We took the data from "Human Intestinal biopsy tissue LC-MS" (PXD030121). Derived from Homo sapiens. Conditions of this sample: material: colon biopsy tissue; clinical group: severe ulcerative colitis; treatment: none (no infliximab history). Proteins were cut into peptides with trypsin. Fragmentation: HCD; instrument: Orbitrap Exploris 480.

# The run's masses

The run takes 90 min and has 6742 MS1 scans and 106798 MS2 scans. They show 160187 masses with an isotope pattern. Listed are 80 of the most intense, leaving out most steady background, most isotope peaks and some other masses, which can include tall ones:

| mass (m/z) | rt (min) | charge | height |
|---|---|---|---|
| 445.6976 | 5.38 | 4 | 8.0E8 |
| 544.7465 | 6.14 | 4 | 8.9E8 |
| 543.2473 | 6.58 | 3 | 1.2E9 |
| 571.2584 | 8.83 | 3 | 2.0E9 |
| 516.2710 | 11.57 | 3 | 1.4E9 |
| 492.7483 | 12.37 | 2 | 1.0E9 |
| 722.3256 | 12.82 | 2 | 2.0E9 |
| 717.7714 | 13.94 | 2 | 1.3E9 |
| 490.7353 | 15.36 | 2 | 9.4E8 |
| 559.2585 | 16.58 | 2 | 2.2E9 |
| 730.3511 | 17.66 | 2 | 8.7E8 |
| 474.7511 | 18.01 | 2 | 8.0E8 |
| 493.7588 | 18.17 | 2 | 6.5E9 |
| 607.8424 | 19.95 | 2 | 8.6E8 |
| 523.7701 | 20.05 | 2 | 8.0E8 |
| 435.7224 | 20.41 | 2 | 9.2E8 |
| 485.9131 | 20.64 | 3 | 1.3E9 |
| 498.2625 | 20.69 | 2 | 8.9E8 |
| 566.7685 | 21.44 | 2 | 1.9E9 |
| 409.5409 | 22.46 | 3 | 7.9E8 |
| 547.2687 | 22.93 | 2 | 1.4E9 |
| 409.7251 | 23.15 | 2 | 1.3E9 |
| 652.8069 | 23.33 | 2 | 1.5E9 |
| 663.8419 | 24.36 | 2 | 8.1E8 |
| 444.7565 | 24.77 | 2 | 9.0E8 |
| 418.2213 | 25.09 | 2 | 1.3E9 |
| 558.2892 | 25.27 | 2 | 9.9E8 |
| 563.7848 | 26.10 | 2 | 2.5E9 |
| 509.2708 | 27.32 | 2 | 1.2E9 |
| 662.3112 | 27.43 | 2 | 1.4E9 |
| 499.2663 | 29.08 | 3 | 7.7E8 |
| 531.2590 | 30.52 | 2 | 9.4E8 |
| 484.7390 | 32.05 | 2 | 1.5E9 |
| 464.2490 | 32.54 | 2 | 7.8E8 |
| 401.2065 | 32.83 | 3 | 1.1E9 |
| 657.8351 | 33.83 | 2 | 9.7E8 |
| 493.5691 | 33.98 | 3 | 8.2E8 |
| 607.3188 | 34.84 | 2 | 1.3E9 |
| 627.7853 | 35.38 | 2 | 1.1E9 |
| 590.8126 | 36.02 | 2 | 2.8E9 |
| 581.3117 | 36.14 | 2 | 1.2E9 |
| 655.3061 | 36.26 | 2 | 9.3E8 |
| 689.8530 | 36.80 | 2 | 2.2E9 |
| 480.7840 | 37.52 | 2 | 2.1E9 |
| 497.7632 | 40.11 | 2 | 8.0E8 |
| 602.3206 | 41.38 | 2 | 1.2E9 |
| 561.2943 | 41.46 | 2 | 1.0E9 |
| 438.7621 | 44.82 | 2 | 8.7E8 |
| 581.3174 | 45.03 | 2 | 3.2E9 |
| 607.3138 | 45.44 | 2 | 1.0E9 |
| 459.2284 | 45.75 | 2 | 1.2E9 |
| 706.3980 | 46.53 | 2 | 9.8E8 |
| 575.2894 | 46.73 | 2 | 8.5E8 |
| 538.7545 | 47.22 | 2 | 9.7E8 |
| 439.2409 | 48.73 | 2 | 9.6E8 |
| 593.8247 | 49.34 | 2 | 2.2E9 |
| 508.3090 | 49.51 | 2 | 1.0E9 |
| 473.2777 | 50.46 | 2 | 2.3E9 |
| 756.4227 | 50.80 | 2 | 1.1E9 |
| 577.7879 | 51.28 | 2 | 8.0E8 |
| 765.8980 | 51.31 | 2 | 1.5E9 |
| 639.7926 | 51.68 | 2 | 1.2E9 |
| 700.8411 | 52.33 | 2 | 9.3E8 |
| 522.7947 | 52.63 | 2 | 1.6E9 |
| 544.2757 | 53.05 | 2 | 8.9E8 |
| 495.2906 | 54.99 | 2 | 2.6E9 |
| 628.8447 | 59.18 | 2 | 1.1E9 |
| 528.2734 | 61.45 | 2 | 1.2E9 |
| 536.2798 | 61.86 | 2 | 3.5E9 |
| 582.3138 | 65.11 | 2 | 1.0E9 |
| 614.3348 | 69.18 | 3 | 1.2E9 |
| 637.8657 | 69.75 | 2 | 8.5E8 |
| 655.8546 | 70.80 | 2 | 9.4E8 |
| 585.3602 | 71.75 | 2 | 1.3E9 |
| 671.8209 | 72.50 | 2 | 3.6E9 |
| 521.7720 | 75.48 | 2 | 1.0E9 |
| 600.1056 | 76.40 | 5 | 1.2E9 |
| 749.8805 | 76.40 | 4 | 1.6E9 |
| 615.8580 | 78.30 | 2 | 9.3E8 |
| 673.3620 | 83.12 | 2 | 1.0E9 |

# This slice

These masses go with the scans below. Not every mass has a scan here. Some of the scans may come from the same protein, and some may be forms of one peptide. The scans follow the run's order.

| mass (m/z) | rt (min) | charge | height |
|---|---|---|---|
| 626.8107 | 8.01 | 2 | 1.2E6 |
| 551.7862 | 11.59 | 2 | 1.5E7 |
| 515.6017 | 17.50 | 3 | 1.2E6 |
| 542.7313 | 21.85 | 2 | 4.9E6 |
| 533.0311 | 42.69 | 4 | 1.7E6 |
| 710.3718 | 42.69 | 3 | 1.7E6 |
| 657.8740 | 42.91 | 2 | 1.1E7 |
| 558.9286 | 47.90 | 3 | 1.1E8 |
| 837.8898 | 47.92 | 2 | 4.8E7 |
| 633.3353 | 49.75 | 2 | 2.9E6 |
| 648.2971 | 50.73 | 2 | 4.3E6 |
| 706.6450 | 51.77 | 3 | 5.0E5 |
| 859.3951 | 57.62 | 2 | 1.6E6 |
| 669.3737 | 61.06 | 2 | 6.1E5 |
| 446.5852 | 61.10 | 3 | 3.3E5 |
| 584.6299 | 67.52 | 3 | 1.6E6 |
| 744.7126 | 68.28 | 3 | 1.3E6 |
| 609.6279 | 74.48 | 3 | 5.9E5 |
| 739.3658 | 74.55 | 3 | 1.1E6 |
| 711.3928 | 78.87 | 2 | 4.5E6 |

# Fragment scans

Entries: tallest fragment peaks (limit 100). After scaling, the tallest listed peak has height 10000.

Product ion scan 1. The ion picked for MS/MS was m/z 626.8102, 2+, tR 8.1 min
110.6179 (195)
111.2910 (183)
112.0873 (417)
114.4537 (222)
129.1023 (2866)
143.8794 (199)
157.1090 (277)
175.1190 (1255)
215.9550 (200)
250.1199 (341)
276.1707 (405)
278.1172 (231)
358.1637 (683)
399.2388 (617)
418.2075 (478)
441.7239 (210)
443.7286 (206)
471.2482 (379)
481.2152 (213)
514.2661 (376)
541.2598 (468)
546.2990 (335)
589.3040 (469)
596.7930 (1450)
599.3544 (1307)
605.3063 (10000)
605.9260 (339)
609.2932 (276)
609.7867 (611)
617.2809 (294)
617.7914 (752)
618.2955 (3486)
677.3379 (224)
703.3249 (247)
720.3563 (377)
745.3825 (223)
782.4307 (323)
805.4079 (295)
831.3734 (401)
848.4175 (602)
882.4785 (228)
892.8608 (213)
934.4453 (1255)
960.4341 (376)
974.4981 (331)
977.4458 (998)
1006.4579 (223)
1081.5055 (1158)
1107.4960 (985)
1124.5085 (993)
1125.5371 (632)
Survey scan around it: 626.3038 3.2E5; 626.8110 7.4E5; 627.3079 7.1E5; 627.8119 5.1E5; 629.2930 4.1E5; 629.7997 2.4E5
Peak annotations: 112.0873 imm(R-NH3); 157.1090 y1-H2O+; 175.1190 y1+; 276.1707 b2+; 418.2075 y3+; 589.3040 y4+; 617.7914 prec-H2O++; 618.2955 prec-NH3++; 703.3249 y5-NH3+; 720.3563 y5+; 831.3734 y6-NH3+; 848.4175 y6+; 960.4341 y7-NH3+; 977.4458 y7+; 1107.4960 y8-NH3+; 1124.5085 y8+
Proposed peptide: KFEQMK(carb)QDR
Match confidence: fairly high

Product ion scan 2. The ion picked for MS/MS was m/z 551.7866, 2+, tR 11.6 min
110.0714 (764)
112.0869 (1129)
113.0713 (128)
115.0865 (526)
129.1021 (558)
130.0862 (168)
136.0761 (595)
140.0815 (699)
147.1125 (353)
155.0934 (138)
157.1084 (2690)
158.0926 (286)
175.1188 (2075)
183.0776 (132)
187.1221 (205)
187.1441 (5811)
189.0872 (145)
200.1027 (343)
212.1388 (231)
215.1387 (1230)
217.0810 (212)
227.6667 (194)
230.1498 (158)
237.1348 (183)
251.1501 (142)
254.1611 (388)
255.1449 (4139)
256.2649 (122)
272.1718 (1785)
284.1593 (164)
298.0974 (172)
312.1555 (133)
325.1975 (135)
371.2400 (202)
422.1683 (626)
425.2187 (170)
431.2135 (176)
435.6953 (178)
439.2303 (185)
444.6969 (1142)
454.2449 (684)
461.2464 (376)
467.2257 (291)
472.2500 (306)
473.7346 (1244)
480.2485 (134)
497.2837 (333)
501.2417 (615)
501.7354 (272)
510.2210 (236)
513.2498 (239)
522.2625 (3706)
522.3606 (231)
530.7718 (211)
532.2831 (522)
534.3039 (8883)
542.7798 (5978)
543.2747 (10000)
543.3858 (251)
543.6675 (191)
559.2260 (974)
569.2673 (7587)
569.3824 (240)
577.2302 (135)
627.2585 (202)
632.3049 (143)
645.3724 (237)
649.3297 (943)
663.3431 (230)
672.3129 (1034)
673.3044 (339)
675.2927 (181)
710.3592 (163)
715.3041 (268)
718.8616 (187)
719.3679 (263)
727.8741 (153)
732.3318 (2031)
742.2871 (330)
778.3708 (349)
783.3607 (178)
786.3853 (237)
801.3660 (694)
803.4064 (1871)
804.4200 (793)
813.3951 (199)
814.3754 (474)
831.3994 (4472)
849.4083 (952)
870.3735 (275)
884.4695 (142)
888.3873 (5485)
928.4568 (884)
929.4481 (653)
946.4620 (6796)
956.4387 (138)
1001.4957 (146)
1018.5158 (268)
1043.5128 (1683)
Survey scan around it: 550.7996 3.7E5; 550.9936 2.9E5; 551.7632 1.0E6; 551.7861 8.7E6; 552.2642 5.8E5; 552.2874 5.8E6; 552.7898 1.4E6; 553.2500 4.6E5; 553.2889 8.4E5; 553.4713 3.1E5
Peak annotations: 112.0869 imm(R-NH3); 136.0761 imm(Y); 157.1084 y1-H2O+; 158.0926 y1-NH3+; 175.1188 y1+; 237.1348 b2-NH3+; 254.1611 b2+; 255.1449 y2-NH3+; 272.1718 y2+; 325.1975 b3+; 371.2400 y3+; 454.2449 b4+; 473.7346 y8++; 534.3039 y4+; 542.7798 prec-H2O++; 543.2747 prec-NH3++; 569.2673 b5+; 632.3049 y5-NH3+; 649.3297 y5+; 715.3041 b6-NH3+; 732.3318 b6+; 778.3708 y6+; 803.4064 a7+; 813.3951 b7-H2O+; 814.3754 b7-NH3+; 831.3994 b7+; 849.4083 y7+; 928.4568 b8+; 946.4620 y8+
Proposed peptide: RPAEDYVPR
Match confidence: high

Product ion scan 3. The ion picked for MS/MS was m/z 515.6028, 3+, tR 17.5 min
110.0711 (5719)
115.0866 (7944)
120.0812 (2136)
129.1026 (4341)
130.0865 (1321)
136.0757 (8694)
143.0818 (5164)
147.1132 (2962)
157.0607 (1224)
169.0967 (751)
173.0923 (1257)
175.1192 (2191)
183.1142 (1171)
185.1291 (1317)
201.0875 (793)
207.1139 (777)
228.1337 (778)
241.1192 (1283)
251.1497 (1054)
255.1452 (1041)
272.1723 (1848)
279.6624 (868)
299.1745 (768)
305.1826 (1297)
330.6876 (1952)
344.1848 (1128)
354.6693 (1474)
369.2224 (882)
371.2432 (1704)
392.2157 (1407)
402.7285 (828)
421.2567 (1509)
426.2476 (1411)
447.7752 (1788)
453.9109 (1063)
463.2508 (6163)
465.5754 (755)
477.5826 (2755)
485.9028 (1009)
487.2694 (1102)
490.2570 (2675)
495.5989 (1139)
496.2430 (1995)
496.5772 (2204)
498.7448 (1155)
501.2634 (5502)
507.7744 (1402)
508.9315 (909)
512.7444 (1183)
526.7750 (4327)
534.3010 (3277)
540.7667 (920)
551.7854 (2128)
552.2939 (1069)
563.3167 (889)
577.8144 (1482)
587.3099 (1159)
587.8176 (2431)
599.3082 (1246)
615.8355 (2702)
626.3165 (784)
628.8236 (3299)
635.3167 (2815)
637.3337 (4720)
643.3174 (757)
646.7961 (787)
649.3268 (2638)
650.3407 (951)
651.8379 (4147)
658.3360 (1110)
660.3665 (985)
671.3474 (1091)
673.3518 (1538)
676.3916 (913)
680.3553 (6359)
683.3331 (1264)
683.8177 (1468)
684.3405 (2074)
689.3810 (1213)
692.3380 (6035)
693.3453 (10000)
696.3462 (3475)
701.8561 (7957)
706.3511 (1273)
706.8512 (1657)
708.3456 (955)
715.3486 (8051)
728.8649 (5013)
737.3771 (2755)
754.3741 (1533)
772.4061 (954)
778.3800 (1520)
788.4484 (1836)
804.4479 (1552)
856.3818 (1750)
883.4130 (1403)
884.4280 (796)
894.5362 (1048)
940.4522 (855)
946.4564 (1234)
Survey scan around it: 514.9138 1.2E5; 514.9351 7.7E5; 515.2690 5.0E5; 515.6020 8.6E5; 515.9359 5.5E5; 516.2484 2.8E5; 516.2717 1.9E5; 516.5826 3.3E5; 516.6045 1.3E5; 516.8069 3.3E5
Compared with scan 2, this peptide measures about 442.23 Da heavier. Shared peaks include that scan's y1+, y2+, y3+, y4+, y5+, y6+ and y8+.
Peak annotations: 115.0866 a2+; 136.0757 imm(Y); 143.0818 b2+; 175.1192 y1+; 255.1452 y2-NH3+; 272.1723 y2+; 371.2432 y3+; 534.3010 y4+; 551.7854 y9++; 628.8236 y10-NH3++; 637.3337 y10++; 649.3268 y5+; 693.3453 y11-NH3++; 701.8561 y11++; 728.8649 y12-NH3++; 737.3771 y12++; 778.3800 y6+; 946.4564 y8+
Proposed peptide: AAEK(carb)RPAEDYVPR
Match confidence: fairly high

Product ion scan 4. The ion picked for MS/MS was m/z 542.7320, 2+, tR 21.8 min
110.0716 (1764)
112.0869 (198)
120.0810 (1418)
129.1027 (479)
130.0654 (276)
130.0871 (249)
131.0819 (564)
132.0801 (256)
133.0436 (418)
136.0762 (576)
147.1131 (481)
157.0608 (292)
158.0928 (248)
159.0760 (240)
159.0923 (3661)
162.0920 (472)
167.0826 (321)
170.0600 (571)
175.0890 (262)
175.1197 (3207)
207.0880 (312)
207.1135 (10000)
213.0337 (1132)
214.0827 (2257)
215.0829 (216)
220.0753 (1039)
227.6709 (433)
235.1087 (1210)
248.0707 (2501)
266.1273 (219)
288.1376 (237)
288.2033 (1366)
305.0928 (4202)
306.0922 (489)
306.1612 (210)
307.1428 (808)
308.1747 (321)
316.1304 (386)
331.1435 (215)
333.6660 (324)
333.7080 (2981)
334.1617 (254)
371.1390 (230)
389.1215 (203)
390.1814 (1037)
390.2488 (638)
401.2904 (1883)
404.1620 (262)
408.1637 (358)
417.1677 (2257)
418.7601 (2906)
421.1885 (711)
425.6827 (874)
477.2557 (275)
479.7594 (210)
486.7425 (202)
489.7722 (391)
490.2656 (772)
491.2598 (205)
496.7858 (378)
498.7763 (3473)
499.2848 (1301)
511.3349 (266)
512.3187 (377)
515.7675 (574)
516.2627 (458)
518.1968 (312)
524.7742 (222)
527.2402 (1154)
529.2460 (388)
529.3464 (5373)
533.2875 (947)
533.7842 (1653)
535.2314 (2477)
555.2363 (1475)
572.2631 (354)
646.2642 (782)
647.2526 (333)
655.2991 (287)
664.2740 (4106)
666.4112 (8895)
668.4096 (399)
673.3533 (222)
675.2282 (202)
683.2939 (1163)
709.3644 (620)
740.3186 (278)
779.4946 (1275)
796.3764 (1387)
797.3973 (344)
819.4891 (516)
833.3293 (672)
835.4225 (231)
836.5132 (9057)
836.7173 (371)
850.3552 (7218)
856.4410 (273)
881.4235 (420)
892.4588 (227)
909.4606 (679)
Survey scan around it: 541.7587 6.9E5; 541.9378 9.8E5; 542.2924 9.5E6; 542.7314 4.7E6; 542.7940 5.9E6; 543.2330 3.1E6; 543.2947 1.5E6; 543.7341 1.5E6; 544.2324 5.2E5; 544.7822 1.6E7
Peak annotations: 120.0810 imm(F); 129.1027 y1-H2O+; 130.0871 y1-NH3+; 133.0436 imm(C(cam)); 147.1131 y1+; 159.0923 imm(W); 207.1135 a2+; 235.1087 b2+; 307.1428 y2+; 404.1620 y3-NH3+; 417.1677 y6-NH3++; 421.1885 b3+; 425.6827 y6++; 535.2314 y4+; 646.2642 b5-H2O+; 647.2526 b5-NH3+; 664.2740 b5+; 833.3293 y6-NH3+; 850.3552 y6+
Proposed peptide: SFWENNC(cam)K
Match confidence: high
Probable second peptide in the scan: SC(cam)GLHQLLR/2 at m/z 542.29, with 175.1197 y1+; 248.0707 b2+; 288.2033 y2+; 305.0928 b3+; 401.2904 y3+; 529.3464 y4+; 555.2363 b5+; 666.4112 y5+; 683.2939 b6+; 779.4946 y6+; 796.3764 b7+; 836.5132 y7+; 909.4606 b8+

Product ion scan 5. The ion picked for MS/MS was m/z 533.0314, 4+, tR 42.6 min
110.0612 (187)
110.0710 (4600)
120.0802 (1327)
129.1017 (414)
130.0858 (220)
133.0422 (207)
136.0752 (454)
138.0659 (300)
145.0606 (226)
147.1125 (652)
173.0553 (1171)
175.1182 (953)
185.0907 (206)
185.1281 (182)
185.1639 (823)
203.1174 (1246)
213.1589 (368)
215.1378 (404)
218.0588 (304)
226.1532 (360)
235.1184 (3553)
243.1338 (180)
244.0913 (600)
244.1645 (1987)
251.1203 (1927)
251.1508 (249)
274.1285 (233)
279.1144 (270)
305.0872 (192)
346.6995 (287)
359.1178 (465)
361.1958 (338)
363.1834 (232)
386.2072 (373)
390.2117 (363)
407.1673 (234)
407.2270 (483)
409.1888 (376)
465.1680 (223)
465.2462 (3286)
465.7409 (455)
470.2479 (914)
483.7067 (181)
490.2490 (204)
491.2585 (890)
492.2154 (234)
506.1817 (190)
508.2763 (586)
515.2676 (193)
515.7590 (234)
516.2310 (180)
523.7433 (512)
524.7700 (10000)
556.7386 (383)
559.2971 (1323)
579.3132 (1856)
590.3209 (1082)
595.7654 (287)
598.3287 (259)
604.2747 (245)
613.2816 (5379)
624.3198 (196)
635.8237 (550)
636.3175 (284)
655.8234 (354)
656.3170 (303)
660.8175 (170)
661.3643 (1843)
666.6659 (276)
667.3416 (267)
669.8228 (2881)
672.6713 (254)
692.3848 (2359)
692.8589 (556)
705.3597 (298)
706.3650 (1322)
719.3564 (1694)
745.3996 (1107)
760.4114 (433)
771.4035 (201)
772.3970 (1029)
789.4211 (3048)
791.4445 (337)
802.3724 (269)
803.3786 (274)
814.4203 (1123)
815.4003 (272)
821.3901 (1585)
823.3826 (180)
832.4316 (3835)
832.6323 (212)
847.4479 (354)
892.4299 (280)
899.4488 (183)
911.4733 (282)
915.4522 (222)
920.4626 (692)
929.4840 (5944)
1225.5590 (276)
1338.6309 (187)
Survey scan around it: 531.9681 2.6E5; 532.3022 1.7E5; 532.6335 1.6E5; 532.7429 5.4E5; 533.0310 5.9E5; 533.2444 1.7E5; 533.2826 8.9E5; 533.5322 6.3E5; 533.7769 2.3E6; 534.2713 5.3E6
Peak annotations: 110.0710 imm(H); 120.0802 imm(F); 129.1017 y1-H2O+; 130.0858 y1-NH3+; 136.0752 imm(Y); 147.1125 y1+; 215.1378 a2+; 226.1532 y2-H2O+; 243.1338 b2+; 244.1645 y2+; 346.6995 y6++; 407.2270 y3+; 409.1888 b10+++; 491.2585 y4-NH3+; 508.2763 y4+; 559.2971 y10-NH3++; 579.3132 y5+; 604.2747 b10-H2O++; 613.2816 b10++; 660.8175 b11-H2O++; 669.8228 b11++; 672.6713 y17+++; 692.3848 y6+; 719.3564 b12++; 1225.5590 b10+; 1338.6309 b11+
Proposed peptide: IEQFHSRPDDIVIATYPK
Match confidence: high
Probable second peptide in the scan: HPSFFLYR/2 at m/z 533.78, with 175.1182 y1+; 235.1184 b2+; 598.3287 y4+; 745.3996 y5+; 832.4316 y6+; 892.4299 b7+; 929.4840 y7+

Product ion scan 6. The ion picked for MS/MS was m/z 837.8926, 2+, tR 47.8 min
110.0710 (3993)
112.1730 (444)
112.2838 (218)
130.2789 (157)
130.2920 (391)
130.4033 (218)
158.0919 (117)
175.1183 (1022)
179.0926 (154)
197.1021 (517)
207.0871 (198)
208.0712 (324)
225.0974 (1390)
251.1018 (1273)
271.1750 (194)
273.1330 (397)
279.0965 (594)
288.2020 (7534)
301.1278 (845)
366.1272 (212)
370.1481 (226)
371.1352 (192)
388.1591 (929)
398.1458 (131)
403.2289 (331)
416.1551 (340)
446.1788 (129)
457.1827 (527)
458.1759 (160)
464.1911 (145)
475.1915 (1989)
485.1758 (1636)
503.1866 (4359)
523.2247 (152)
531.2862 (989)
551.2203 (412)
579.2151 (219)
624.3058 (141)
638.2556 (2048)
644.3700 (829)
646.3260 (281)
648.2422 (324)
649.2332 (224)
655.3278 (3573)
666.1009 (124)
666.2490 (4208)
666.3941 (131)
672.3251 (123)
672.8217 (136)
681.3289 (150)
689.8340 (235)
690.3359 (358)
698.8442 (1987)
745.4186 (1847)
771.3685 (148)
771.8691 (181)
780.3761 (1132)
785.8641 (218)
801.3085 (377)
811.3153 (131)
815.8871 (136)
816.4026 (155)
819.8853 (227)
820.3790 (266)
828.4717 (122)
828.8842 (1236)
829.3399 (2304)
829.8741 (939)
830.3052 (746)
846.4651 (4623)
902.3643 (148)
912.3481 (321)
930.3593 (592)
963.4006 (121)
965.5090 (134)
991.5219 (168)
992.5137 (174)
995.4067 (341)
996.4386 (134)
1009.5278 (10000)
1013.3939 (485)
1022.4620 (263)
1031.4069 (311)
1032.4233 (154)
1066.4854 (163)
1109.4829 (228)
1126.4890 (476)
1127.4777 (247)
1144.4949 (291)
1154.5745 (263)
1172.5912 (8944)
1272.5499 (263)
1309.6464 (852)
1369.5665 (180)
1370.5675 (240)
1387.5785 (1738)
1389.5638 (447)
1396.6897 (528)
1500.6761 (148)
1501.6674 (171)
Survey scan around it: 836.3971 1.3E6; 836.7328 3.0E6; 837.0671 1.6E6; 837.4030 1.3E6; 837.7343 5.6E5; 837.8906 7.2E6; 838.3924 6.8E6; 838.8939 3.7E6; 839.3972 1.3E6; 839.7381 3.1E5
Peak annotations: 110.0710 imm(H); 158.0919 y1-NH3+; 175.1183 y1+; 197.1021 SH-CO internal; 207.0871 SH-H2O internal; 225.0974 SH internal; 251.1018 a2+; 271.1750 y2-NH3+; 273.1330 HY-CO internal; 279.0965 b2+; 288.2020 y2+; 301.1278 HY internal; 366.1272 b3+; 370.1481 YSH-H2O internal; 388.1591 YSH internal; 403.2289 y3+; 464.1911 HYY internal; 475.1915 a4+; 485.1758 b4-H2O+; 503.1866 b4+; 531.2862 y4+; 551.2203 YSHY internal; 638.2556 a5+; 644.3700 y5+; 646.3260 y10-H2O++; 648.2422 b5-H2O+; 655.3278 y10++; 666.2490 b5+; 689.8340 y11-H2O++; 690.3359 y11-NH3++; 698.8442 y11++; 745.4186 y6+; 771.3685 y12-H2O++; 771.8691 y12-NH3++; 780.3761 y12++; 828.8842 prec-H2O++; 846.4651 y7+; 902.3643 a7+; 912.3481 b7-H2O+; 930.3593 b7+; 991.5219 y8-H2O+; 1009.5278 y8+; 1013.3939 b8-H2O+; 1031.4069 b8+; 1126.4890 b9-H2O+; 1144.4949 b9+; 1154.5745 y9-H2O+; 1172.5912 y9+; 1272.5499 b10+; 1309.6464 y10+; 1369.5665 b11-H2O+; 1370.5675 b11-H2O+ isotope; 1387.5785 b11+; 1396.6897 y11+
Proposed peptide: DYSHYYTTIQDLR
Match confidence: high

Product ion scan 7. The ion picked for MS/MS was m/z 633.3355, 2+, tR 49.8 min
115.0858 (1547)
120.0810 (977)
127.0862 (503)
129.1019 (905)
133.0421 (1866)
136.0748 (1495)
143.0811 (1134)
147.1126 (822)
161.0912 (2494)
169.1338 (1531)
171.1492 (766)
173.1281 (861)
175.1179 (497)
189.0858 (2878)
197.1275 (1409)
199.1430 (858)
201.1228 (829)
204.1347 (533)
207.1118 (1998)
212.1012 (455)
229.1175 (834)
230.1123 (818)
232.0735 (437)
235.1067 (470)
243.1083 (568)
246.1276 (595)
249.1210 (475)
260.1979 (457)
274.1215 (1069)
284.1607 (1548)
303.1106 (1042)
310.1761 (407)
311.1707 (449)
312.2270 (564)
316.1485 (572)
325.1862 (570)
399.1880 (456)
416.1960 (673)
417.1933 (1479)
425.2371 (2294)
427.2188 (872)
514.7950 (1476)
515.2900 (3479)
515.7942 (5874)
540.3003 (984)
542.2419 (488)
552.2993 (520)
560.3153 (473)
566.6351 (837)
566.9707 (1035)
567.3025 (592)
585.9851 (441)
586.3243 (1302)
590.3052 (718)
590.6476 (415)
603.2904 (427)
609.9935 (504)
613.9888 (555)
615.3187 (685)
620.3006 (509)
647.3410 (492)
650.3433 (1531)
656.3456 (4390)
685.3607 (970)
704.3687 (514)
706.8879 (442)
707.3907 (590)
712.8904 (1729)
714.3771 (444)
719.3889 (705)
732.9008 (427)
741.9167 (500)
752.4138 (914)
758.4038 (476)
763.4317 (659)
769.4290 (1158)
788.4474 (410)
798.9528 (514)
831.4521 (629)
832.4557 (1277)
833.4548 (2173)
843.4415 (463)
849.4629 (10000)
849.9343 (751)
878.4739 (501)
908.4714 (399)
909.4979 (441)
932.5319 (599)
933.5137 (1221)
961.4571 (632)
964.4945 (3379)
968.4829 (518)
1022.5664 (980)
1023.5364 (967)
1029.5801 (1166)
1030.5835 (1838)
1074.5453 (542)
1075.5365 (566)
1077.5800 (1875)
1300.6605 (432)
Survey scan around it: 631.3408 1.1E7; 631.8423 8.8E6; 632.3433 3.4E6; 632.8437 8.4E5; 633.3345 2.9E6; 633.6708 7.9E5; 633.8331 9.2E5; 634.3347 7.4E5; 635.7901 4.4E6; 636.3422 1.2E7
Peak annotations: 129.1019 y1-H2O+; 136.0748 imm(Y); 147.1126 y1+; 161.0912 a2+; 189.0858 b2+; 284.1607 b3-H2O+; 310.1761 y2+; 316.1485 SLD internal; 399.1880 b4-H2O+; 417.1933 b4+; 425.2371 y7++; 427.2188 PSLE internal; 540.3003 PSLEI internal; 552.2993 y4+; 714.3771 b7+; 752.4138 y6+; 831.4521 y7-H2O+; 832.4557 y7-NH3+; 849.4629 y7+; 964.4945 y8+; 1077.5800 y9+
Proposed peptide: TSLDPSLEIYK
Match confidence: high

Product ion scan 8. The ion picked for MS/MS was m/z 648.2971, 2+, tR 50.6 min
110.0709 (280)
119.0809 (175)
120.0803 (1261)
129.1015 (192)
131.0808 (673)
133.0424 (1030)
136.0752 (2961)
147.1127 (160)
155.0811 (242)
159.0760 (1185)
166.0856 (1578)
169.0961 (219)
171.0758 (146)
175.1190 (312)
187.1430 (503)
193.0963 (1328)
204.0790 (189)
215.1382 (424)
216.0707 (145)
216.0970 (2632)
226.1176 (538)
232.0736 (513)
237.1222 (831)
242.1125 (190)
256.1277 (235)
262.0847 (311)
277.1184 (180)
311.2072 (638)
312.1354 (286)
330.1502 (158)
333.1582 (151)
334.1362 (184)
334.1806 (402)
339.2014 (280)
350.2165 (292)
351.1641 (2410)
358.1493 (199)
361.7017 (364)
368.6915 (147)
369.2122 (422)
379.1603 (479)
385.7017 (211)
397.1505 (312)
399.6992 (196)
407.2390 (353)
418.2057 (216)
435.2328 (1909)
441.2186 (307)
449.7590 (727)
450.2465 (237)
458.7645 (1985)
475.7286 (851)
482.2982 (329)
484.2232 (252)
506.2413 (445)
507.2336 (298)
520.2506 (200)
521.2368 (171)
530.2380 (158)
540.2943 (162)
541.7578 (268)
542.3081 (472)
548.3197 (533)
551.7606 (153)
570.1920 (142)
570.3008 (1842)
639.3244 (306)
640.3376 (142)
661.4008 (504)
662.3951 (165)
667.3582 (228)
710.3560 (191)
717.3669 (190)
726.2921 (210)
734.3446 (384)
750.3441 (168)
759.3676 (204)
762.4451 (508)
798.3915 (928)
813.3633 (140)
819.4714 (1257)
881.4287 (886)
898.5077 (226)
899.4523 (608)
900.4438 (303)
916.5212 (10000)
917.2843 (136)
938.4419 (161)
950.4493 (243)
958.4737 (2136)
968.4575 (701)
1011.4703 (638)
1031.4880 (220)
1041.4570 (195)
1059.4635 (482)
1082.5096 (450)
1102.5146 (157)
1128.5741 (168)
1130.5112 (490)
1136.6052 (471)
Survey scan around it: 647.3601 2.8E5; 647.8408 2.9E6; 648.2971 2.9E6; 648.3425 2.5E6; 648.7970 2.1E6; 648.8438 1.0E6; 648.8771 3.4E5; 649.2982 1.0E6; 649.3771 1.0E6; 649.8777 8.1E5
Peak annotations: 110.0709 imm(H); 120.0803 imm(F); 133.0424 imm(C(cam)); 136.0752 imm(Y); 166.0856 y1+; 237.1222 y2+; 334.1806 b6++; 350.2165 b3+; 358.1493 HGY internal; 397.1505 y3+; 399.6992 b7++; 407.2390 b4+; 441.2186 b8-H2O++; 521.2368 b9-H2O++; 530.2380 b9++; 542.3081 a5+; 570.3008 b5+; 667.3582 b6+; 726.2921 y6+; 798.3915 b7+; 881.4287 b8-H2O+; 1041.4570 b9-H2O+; 1059.4635 b9+; 1102.5146 a10+; 1130.5112 b10+
Proposed peptide: LVHGYPMTC(cam)AF
Match confidence: high

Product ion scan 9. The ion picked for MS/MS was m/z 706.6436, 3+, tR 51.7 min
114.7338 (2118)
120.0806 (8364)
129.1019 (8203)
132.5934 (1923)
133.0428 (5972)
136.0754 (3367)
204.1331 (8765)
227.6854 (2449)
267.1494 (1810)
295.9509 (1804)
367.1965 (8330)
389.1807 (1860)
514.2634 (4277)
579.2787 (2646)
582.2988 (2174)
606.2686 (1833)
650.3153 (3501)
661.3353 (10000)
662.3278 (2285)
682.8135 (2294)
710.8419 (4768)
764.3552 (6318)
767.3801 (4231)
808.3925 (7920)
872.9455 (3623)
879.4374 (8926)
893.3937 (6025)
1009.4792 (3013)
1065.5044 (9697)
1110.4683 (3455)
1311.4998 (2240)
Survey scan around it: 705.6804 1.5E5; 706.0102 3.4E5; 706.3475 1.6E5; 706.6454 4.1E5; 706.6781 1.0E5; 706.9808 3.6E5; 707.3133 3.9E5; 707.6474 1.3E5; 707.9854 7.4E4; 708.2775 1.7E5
Peak annotations: 120.0806 imm(F); 129.1019 y1-H2O+; 133.0428 imm(C(cam)); 136.0754 imm(Y); 204.1331 y2+; 367.1965 y3+; 514.2634 y4+; 579.2787 b5+; 650.3153 b6+; 661.3353 y5+; 764.3552 b7+; 808.3925 y6+; 879.4374 y7+; 893.3937 b8+; 1065.5044 y9+; 1110.4683 b10+
Proposed peptide: KYGETANEC(cam)GEAFFFYGK
Match confidence: high

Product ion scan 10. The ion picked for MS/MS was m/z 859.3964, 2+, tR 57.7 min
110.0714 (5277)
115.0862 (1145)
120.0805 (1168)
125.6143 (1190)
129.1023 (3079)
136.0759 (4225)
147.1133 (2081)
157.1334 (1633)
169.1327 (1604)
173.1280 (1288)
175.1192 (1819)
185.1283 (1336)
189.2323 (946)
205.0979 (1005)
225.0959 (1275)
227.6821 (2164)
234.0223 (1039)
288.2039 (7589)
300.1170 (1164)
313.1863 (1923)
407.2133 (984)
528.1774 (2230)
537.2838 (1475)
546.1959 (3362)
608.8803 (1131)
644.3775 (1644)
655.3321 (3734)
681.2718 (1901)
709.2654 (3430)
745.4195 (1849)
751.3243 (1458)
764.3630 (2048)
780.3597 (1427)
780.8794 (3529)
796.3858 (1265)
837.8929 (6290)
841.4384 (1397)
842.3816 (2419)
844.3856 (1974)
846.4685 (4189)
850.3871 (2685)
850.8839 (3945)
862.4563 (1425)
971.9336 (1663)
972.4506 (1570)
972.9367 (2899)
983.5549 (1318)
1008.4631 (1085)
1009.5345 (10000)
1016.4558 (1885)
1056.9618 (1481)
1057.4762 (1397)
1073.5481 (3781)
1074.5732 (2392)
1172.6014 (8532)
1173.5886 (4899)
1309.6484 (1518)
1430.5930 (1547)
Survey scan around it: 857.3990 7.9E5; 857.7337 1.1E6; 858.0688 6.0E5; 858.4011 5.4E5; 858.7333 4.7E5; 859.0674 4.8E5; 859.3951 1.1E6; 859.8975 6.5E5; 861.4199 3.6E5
Relative to scan 6, this peptide measures about 43.01 Da heavier. The peaks in common include that scan's y2+, y5+, y6+, y7+, y8+, y9+, y10+ and y10++. Shifted by that mass: scan 6's b4+ to 546.1959, b5+ to 709.2654, b11+ to 1430.5930.
Peak annotations: 110.0714 imm(H); 136.0759 imm(Y); 175.1192 y1+; 288.2039 y2+; 528.1774 b4-H2O+; 546.1959 b4+; 644.3775 y5+; 655.3321 y10++; 709.2654 b5+; 745.4195 y6+; 846.4685 y7+; 850.3871 prec-H2O++; 850.8839 prec-NH3++; 1009.5345 y8+; 1172.6014 y9+; 1309.6484 y10+; 1430.5930 b11+
Proposed peptide: (carb)-DYSHYYTTIQDLR
Match confidence: low

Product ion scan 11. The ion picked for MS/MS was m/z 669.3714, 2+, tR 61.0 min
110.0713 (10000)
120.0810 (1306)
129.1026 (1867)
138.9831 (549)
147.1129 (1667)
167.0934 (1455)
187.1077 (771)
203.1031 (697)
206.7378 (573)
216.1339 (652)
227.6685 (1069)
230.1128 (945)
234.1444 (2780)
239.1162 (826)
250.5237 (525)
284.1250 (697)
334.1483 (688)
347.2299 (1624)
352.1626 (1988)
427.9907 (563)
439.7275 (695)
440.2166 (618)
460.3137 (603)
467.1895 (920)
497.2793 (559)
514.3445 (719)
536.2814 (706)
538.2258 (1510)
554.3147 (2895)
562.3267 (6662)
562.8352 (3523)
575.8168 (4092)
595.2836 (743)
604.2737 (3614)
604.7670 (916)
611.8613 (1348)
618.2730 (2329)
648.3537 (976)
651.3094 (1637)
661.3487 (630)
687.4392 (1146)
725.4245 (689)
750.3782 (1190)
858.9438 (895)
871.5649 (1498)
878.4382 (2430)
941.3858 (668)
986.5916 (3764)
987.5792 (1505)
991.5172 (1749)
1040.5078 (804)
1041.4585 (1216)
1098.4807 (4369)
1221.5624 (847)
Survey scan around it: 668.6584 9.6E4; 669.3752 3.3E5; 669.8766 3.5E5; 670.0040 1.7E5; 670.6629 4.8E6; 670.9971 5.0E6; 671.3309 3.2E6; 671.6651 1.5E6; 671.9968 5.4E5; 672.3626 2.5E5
Peak annotations: 110.0713 imm(H); 129.1026 y1-H2O+; 147.1129 y1+; 187.1077 a2+; 216.1339 y2-H2O+; 234.1444 y2+; 334.1483 b3-H2O+; 347.2299 y3+; 352.1626 b3+; 439.7275 b8++; 460.3137 y4+; 467.1895 b4+; 538.2258 b5+; 562.3267 y10++; 611.8613 y11++; 651.3094 b6+; 687.4392 y6+; 750.3782 b7+; 871.5649 y8+; 878.4382 b8+; 986.5916 y9+; 991.5172 b9+
Proposed peptide: DVHDALVQIISK
Match confidence: high

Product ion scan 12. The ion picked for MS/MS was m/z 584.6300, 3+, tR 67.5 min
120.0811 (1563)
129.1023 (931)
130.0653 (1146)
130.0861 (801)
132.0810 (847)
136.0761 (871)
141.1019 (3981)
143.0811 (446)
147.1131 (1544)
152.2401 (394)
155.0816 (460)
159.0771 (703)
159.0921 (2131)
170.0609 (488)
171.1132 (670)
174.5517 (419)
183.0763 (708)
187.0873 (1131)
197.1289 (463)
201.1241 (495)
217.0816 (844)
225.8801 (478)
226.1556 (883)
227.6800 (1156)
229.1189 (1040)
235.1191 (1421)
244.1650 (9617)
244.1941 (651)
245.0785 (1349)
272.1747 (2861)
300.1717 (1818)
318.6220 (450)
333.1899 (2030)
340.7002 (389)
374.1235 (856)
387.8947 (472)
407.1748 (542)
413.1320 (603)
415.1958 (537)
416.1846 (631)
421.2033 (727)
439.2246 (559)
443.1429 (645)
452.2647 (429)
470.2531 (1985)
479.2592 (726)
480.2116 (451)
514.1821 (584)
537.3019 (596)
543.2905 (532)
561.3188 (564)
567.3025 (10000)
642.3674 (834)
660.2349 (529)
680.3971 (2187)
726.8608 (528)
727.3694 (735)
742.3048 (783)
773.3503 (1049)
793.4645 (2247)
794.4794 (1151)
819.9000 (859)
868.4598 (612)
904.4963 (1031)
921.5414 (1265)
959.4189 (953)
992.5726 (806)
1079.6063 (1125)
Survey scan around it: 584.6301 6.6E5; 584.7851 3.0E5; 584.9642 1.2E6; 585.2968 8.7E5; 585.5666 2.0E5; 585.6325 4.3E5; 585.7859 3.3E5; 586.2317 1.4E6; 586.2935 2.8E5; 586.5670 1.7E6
Peak annotations: 129.1023 y1-H2O+; 130.0861 y1-NH3+; 147.1131 y1+; 159.0771 SA internal; 159.0921 imm(W); 217.0816 ES internal; 235.1191 PH internal; 245.0785 DE internal; 272.1747 a2+; 300.1717 b2+; 333.1899 y2+; 340.7002 y5++; 374.1235 DEE internal; 415.1958 b3+; 470.2531 y3+; 567.3025 y4+; 680.3971 y5+; 726.8608 y12++; 742.3048 b6-H2O+; 793.4645 y6+; 819.9000 y13++; 904.4963 y7-NH3+; 921.5414 y7+; 959.4189 b8+; 992.5726 y8+; 1079.6063 y9+
Proposed peptide: LWDEESAQLLPHWK
Match confidence: high

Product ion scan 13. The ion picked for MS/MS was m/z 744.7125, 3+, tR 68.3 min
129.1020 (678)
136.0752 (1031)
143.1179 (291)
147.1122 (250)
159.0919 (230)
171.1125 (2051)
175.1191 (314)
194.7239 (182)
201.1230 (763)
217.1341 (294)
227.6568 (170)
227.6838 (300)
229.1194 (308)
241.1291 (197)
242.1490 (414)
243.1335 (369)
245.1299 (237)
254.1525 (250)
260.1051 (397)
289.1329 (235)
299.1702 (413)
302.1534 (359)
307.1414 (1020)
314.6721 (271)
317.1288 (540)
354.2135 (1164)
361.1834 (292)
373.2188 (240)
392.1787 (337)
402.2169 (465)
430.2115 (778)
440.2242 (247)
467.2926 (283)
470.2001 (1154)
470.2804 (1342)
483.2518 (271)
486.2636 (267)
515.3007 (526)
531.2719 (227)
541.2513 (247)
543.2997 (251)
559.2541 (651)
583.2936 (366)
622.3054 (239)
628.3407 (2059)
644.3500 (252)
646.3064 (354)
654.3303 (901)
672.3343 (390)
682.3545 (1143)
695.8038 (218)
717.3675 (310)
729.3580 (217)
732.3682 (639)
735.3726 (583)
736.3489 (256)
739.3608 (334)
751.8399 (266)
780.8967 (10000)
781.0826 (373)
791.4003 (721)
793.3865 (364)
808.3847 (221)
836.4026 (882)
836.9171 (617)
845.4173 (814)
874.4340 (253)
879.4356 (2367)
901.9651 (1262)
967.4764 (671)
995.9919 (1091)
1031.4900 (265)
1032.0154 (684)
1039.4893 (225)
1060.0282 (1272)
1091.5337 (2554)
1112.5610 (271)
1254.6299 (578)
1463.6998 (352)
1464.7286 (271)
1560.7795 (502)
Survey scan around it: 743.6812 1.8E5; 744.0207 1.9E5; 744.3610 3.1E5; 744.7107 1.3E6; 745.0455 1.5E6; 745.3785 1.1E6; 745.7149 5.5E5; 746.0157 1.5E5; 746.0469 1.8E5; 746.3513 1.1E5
Peak annotations: 129.1020 y1-H2O+; 136.0752 imm(Y); 143.1179 a2+; 147.1122 y1+; 171.1125 b2+; 242.1490 b3+; 243.1335 LE internal; 245.1299 ML internal; 260.1051 AGM internal; 289.1329 y2-H2O+; 299.1702 b4+; 302.1534 GML internal; 307.1414 y2+; 317.1288 GAGM internal; 402.2169 a5+; 430.2115 b5+; 440.2242 y7++; 470.2001 y3+; 515.3007 a6+; 543.2997 b6+; 583.2936 y4+; 654.3303 y5+; 672.3343 b7+; 682.3545 PPFKPD internal; 717.3675 b14-NH3++; 732.3682 y12++; 780.8967 y13++; 836.4026 y14-H2O++; 836.9171 y14-NH3++; 845.4173 y14++; 879.4356 y7+; 901.9651 y15++; 967.4764 y16++; 995.9919 y17++; 1031.4900 y18++; 1060.0282 y19++; 1091.5337 y9+; 1560.7795 y13+
Proposed peptide: LGAGMLEPPFKPDPQAIYC(cam)K
Match confidence: high

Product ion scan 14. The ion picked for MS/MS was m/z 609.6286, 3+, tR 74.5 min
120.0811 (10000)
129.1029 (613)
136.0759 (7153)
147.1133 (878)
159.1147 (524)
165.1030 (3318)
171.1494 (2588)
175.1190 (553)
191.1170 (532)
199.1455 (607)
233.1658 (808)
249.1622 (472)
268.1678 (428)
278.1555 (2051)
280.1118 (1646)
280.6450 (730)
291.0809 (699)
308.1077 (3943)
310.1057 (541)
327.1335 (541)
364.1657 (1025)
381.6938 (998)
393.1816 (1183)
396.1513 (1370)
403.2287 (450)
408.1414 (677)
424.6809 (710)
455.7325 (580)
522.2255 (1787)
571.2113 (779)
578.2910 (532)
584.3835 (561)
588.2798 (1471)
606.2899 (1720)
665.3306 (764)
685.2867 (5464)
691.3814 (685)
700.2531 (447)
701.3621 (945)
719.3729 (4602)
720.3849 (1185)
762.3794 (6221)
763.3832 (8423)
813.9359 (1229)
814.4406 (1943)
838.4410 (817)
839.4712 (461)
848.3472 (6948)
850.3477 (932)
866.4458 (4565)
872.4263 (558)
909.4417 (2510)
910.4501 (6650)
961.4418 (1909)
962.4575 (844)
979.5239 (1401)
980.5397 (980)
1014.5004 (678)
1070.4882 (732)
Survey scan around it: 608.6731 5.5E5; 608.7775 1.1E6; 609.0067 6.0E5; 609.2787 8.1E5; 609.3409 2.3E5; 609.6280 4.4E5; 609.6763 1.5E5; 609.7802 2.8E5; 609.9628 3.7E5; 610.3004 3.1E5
Peak annotations: 120.0811 imm(F); 129.1029 y1-H2O+; 136.0759 imm(Y); 147.1133 y1+; 278.1555 y2+; 327.1335 YY internal; 364.1657 EHP internal; 393.1816 y3+; 396.1513 b3+; 408.1414 YED internal; 424.6809 y6++; 522.2255 y4+; 578.2910 a5+; 584.3835 PILFL internal; 588.2798 b5-H2O+; 606.2899 b5+; 685.2867 y5+; 691.3814 a6+; 701.3621 b6-H2O+; 719.3729 b6+; 848.3472 y6+; 866.4458 b7+; 961.4418 y7+; 979.5239 b8+
Proposed peptide: EEHPILFLYYEDMK
Match confidence: high

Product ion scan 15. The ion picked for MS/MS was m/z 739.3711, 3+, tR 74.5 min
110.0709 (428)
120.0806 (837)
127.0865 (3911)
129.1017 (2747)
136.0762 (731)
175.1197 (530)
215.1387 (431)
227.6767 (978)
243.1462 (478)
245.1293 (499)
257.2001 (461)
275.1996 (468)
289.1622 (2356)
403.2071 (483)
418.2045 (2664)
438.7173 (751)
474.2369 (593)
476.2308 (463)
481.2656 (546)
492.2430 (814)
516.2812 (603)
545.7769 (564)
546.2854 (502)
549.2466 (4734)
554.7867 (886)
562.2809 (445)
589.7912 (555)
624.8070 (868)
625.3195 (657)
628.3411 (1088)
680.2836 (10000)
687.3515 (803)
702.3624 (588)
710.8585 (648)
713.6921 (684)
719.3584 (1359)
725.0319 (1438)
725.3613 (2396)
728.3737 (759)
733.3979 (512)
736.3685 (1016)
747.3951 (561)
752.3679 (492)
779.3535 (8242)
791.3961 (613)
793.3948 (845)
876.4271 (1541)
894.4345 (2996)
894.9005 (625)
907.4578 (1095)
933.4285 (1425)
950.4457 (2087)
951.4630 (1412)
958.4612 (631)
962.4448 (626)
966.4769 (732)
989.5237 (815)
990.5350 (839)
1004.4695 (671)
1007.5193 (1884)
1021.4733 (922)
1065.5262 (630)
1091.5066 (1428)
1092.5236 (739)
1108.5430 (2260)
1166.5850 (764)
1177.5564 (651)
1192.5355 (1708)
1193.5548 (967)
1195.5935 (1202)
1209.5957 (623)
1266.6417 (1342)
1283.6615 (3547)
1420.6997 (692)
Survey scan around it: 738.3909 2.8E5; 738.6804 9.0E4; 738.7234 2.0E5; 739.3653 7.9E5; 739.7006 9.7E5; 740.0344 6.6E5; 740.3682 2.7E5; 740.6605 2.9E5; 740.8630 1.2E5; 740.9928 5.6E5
Peak annotations: 120.0806 imm(F); 175.1197 y1+; 215.1387 TI internal; 243.1462 AK(carb) internal; 245.1293 PF internal; 289.1622 y3+; 418.2045 y4+; 438.7173 b8-H2O++; 474.2369 b4-H2O+; 492.2430 b4+; 516.2812 PFGTI internal; 545.7769 b10-H2O++; 549.2466 y5+; 554.7867 b10++; 589.7912 b11-NH3++; 624.8070 b12-H2O++; 625.3195 b12-NH3++; 680.2836 y6+; 710.8585 b13-NH3++; 719.3584 b13++; 736.3685 b6+; 779.3535 y7+; 793.3948 b7+; 876.4271 b8-H2O+; 894.4345 b8+; 933.4285 y8-NH3+; 950.4457 y8+; 989.5237 b9-H2O+; 990.5350 b9-H2O+ isotope; 1004.4695 y9-NH3+; 1007.5193 b9+; 1021.4733 y9+; 1091.5066 y10-NH3+; 1108.5430 y10+; 1192.5355 y11-NH3+; 1195.5935 b11+; 1266.6417 b12+; 1420.6997 b13-NH3+
Proposed peptide: KEFSPFGTITSAK(carb)VMMEGGR
Match confidence: fairly high

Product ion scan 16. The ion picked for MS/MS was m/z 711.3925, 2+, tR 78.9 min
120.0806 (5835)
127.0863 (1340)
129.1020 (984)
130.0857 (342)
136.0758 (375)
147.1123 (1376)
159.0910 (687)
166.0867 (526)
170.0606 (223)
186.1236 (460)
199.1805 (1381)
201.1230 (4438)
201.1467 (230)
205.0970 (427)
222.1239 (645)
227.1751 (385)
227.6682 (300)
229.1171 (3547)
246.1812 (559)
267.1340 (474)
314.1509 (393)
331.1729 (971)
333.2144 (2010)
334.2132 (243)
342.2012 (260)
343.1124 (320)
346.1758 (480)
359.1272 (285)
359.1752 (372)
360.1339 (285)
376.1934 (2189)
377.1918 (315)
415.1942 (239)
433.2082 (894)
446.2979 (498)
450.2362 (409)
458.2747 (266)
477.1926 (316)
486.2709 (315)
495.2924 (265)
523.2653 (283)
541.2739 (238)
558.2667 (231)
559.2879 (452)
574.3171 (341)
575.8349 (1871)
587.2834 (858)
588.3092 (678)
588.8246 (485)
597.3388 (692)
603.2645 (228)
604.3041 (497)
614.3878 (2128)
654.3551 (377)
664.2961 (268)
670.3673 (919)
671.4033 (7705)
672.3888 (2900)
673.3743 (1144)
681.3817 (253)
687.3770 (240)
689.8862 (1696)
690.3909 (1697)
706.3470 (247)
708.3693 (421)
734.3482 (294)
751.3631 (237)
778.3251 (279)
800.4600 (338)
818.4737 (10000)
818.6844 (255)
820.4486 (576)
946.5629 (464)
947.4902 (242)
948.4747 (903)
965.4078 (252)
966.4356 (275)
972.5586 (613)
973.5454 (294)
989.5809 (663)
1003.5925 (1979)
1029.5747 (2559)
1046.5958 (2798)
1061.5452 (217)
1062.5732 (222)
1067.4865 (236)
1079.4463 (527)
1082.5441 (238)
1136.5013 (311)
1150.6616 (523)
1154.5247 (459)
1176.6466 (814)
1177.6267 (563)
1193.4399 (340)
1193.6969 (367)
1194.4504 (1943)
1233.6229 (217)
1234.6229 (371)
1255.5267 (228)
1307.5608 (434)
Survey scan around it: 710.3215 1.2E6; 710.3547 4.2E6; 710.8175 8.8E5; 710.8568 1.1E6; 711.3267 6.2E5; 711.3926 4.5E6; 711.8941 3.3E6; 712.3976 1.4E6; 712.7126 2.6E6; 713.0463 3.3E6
Peak annotations: 120.0806 imm(F); 129.1020 y1-H2O+; 130.0857 y1-NH3+; 147.1123 y1+; 201.1230 a2+; 205.0970 FG internal; 229.1171 b2+; 246.1812 y2+; 333.2144 y3+; 376.1934 b3+; 415.1942 b4-H2O+; 433.2082 b4+; 446.2979 y4+; 495.2924 y9++; 523.2653 FGK(carb)F internal; 587.2834 b5-NH3+; 588.8246 y11-NH3++; 597.3388 y11++; 604.3041 b5+; 614.3878 y6+; 671.4033 y7+; 734.3482 b6-NH3+; 751.3631 b6+; 800.4600 y8-H2O+; 818.4737 y8+; 972.5586 y9-NH3+; 989.5809 y9+; 1029.5747 y10-NH3+; 1046.5958 y10+; 1176.6466 y11-NH3+
Proposed peptide: DLFGK(carb)FGPALSVK
Match confidence: fairly high

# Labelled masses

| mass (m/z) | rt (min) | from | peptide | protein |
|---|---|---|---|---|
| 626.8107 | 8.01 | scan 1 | KFEQMK(carb)QDR | PABPC1 |
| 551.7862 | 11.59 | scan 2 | RPAEDYVPR | TCEAL3 (or a close relative) |
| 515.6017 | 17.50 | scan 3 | AAEK(carb)RPAEDYVPR | TCEAL3 (or a close relative) |
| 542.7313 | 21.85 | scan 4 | SFWENNC(cam)K | SULT1B1 (or a close relative) |
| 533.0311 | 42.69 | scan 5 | IEQFHSRPDDIVIATYPK | SULT1B1 |
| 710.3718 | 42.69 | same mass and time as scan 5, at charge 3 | IEQFHSRPDDIVIATYPK | SULT1B1 |
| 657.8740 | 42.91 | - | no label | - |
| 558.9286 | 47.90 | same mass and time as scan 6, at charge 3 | DYSHYYTTIQDLR | KRT19 (or a close relative) |
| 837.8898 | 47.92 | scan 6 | DYSHYYTTIQDLR | KRT19 (or a close relative) |
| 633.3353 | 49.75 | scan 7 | TSLDPSLEIYK | CCDC134 |
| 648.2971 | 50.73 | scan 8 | LVHGYPMTC(cam)AF | SULT1B1 |
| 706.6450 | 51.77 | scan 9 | KYGETANEC(cam)GEAFFFYGK | NASP |
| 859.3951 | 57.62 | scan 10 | (carb)-DYSHYYTTIQDLR (uncertain) | KRT19 (or a close relative), if the peptide is right |
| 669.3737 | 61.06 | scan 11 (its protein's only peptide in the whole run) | DVHDALVQIISK | MTRR (rests on one peptide) |
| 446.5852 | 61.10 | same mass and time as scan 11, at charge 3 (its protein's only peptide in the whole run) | DVHDALVQIISK | MTRR (rests on one peptide) |
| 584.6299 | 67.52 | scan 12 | LWDEESAQLLPHWK | SSH3 |
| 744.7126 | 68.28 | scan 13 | LGAGMLEPPFKPDPQAIYC(cam)K | GRK6 |
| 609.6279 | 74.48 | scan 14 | EEHPILFLYYEDMK | SULT1B1 |
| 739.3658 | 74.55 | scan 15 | KEFSPFGTITSAK(carb)VMMEGGR | PABPC1 |
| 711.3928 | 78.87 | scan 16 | DLFGK(carb)FGPALSVK | PABPC1 (or a close relative) |

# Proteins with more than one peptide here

- Scans 1, 15 and 16: 3 peptides of Polyadenylate-binding protein 1 (PABPC1, P11940). These scans cover residues 209-221, 279-287 and 312-331 of its 636 residues. 1 of the peptides could also come from a close relative.
- Scans 2 and 3: 2 peptides of Transcription elongation factor A protein-like 3 (TCEAL3, Q969E4). These scans cover residues 96-108 of its 200 residues. Each could also come from a close relative.
- Scans 4, 5, 8 and 14: 4 peptides of Sulfotransferase 1B1 (SULT1B1, O43704). These scans cover residues 14-24, 31-48, 118-125 and 185-198 of its 296 residues. 1 of the peptides could also come from a close relative.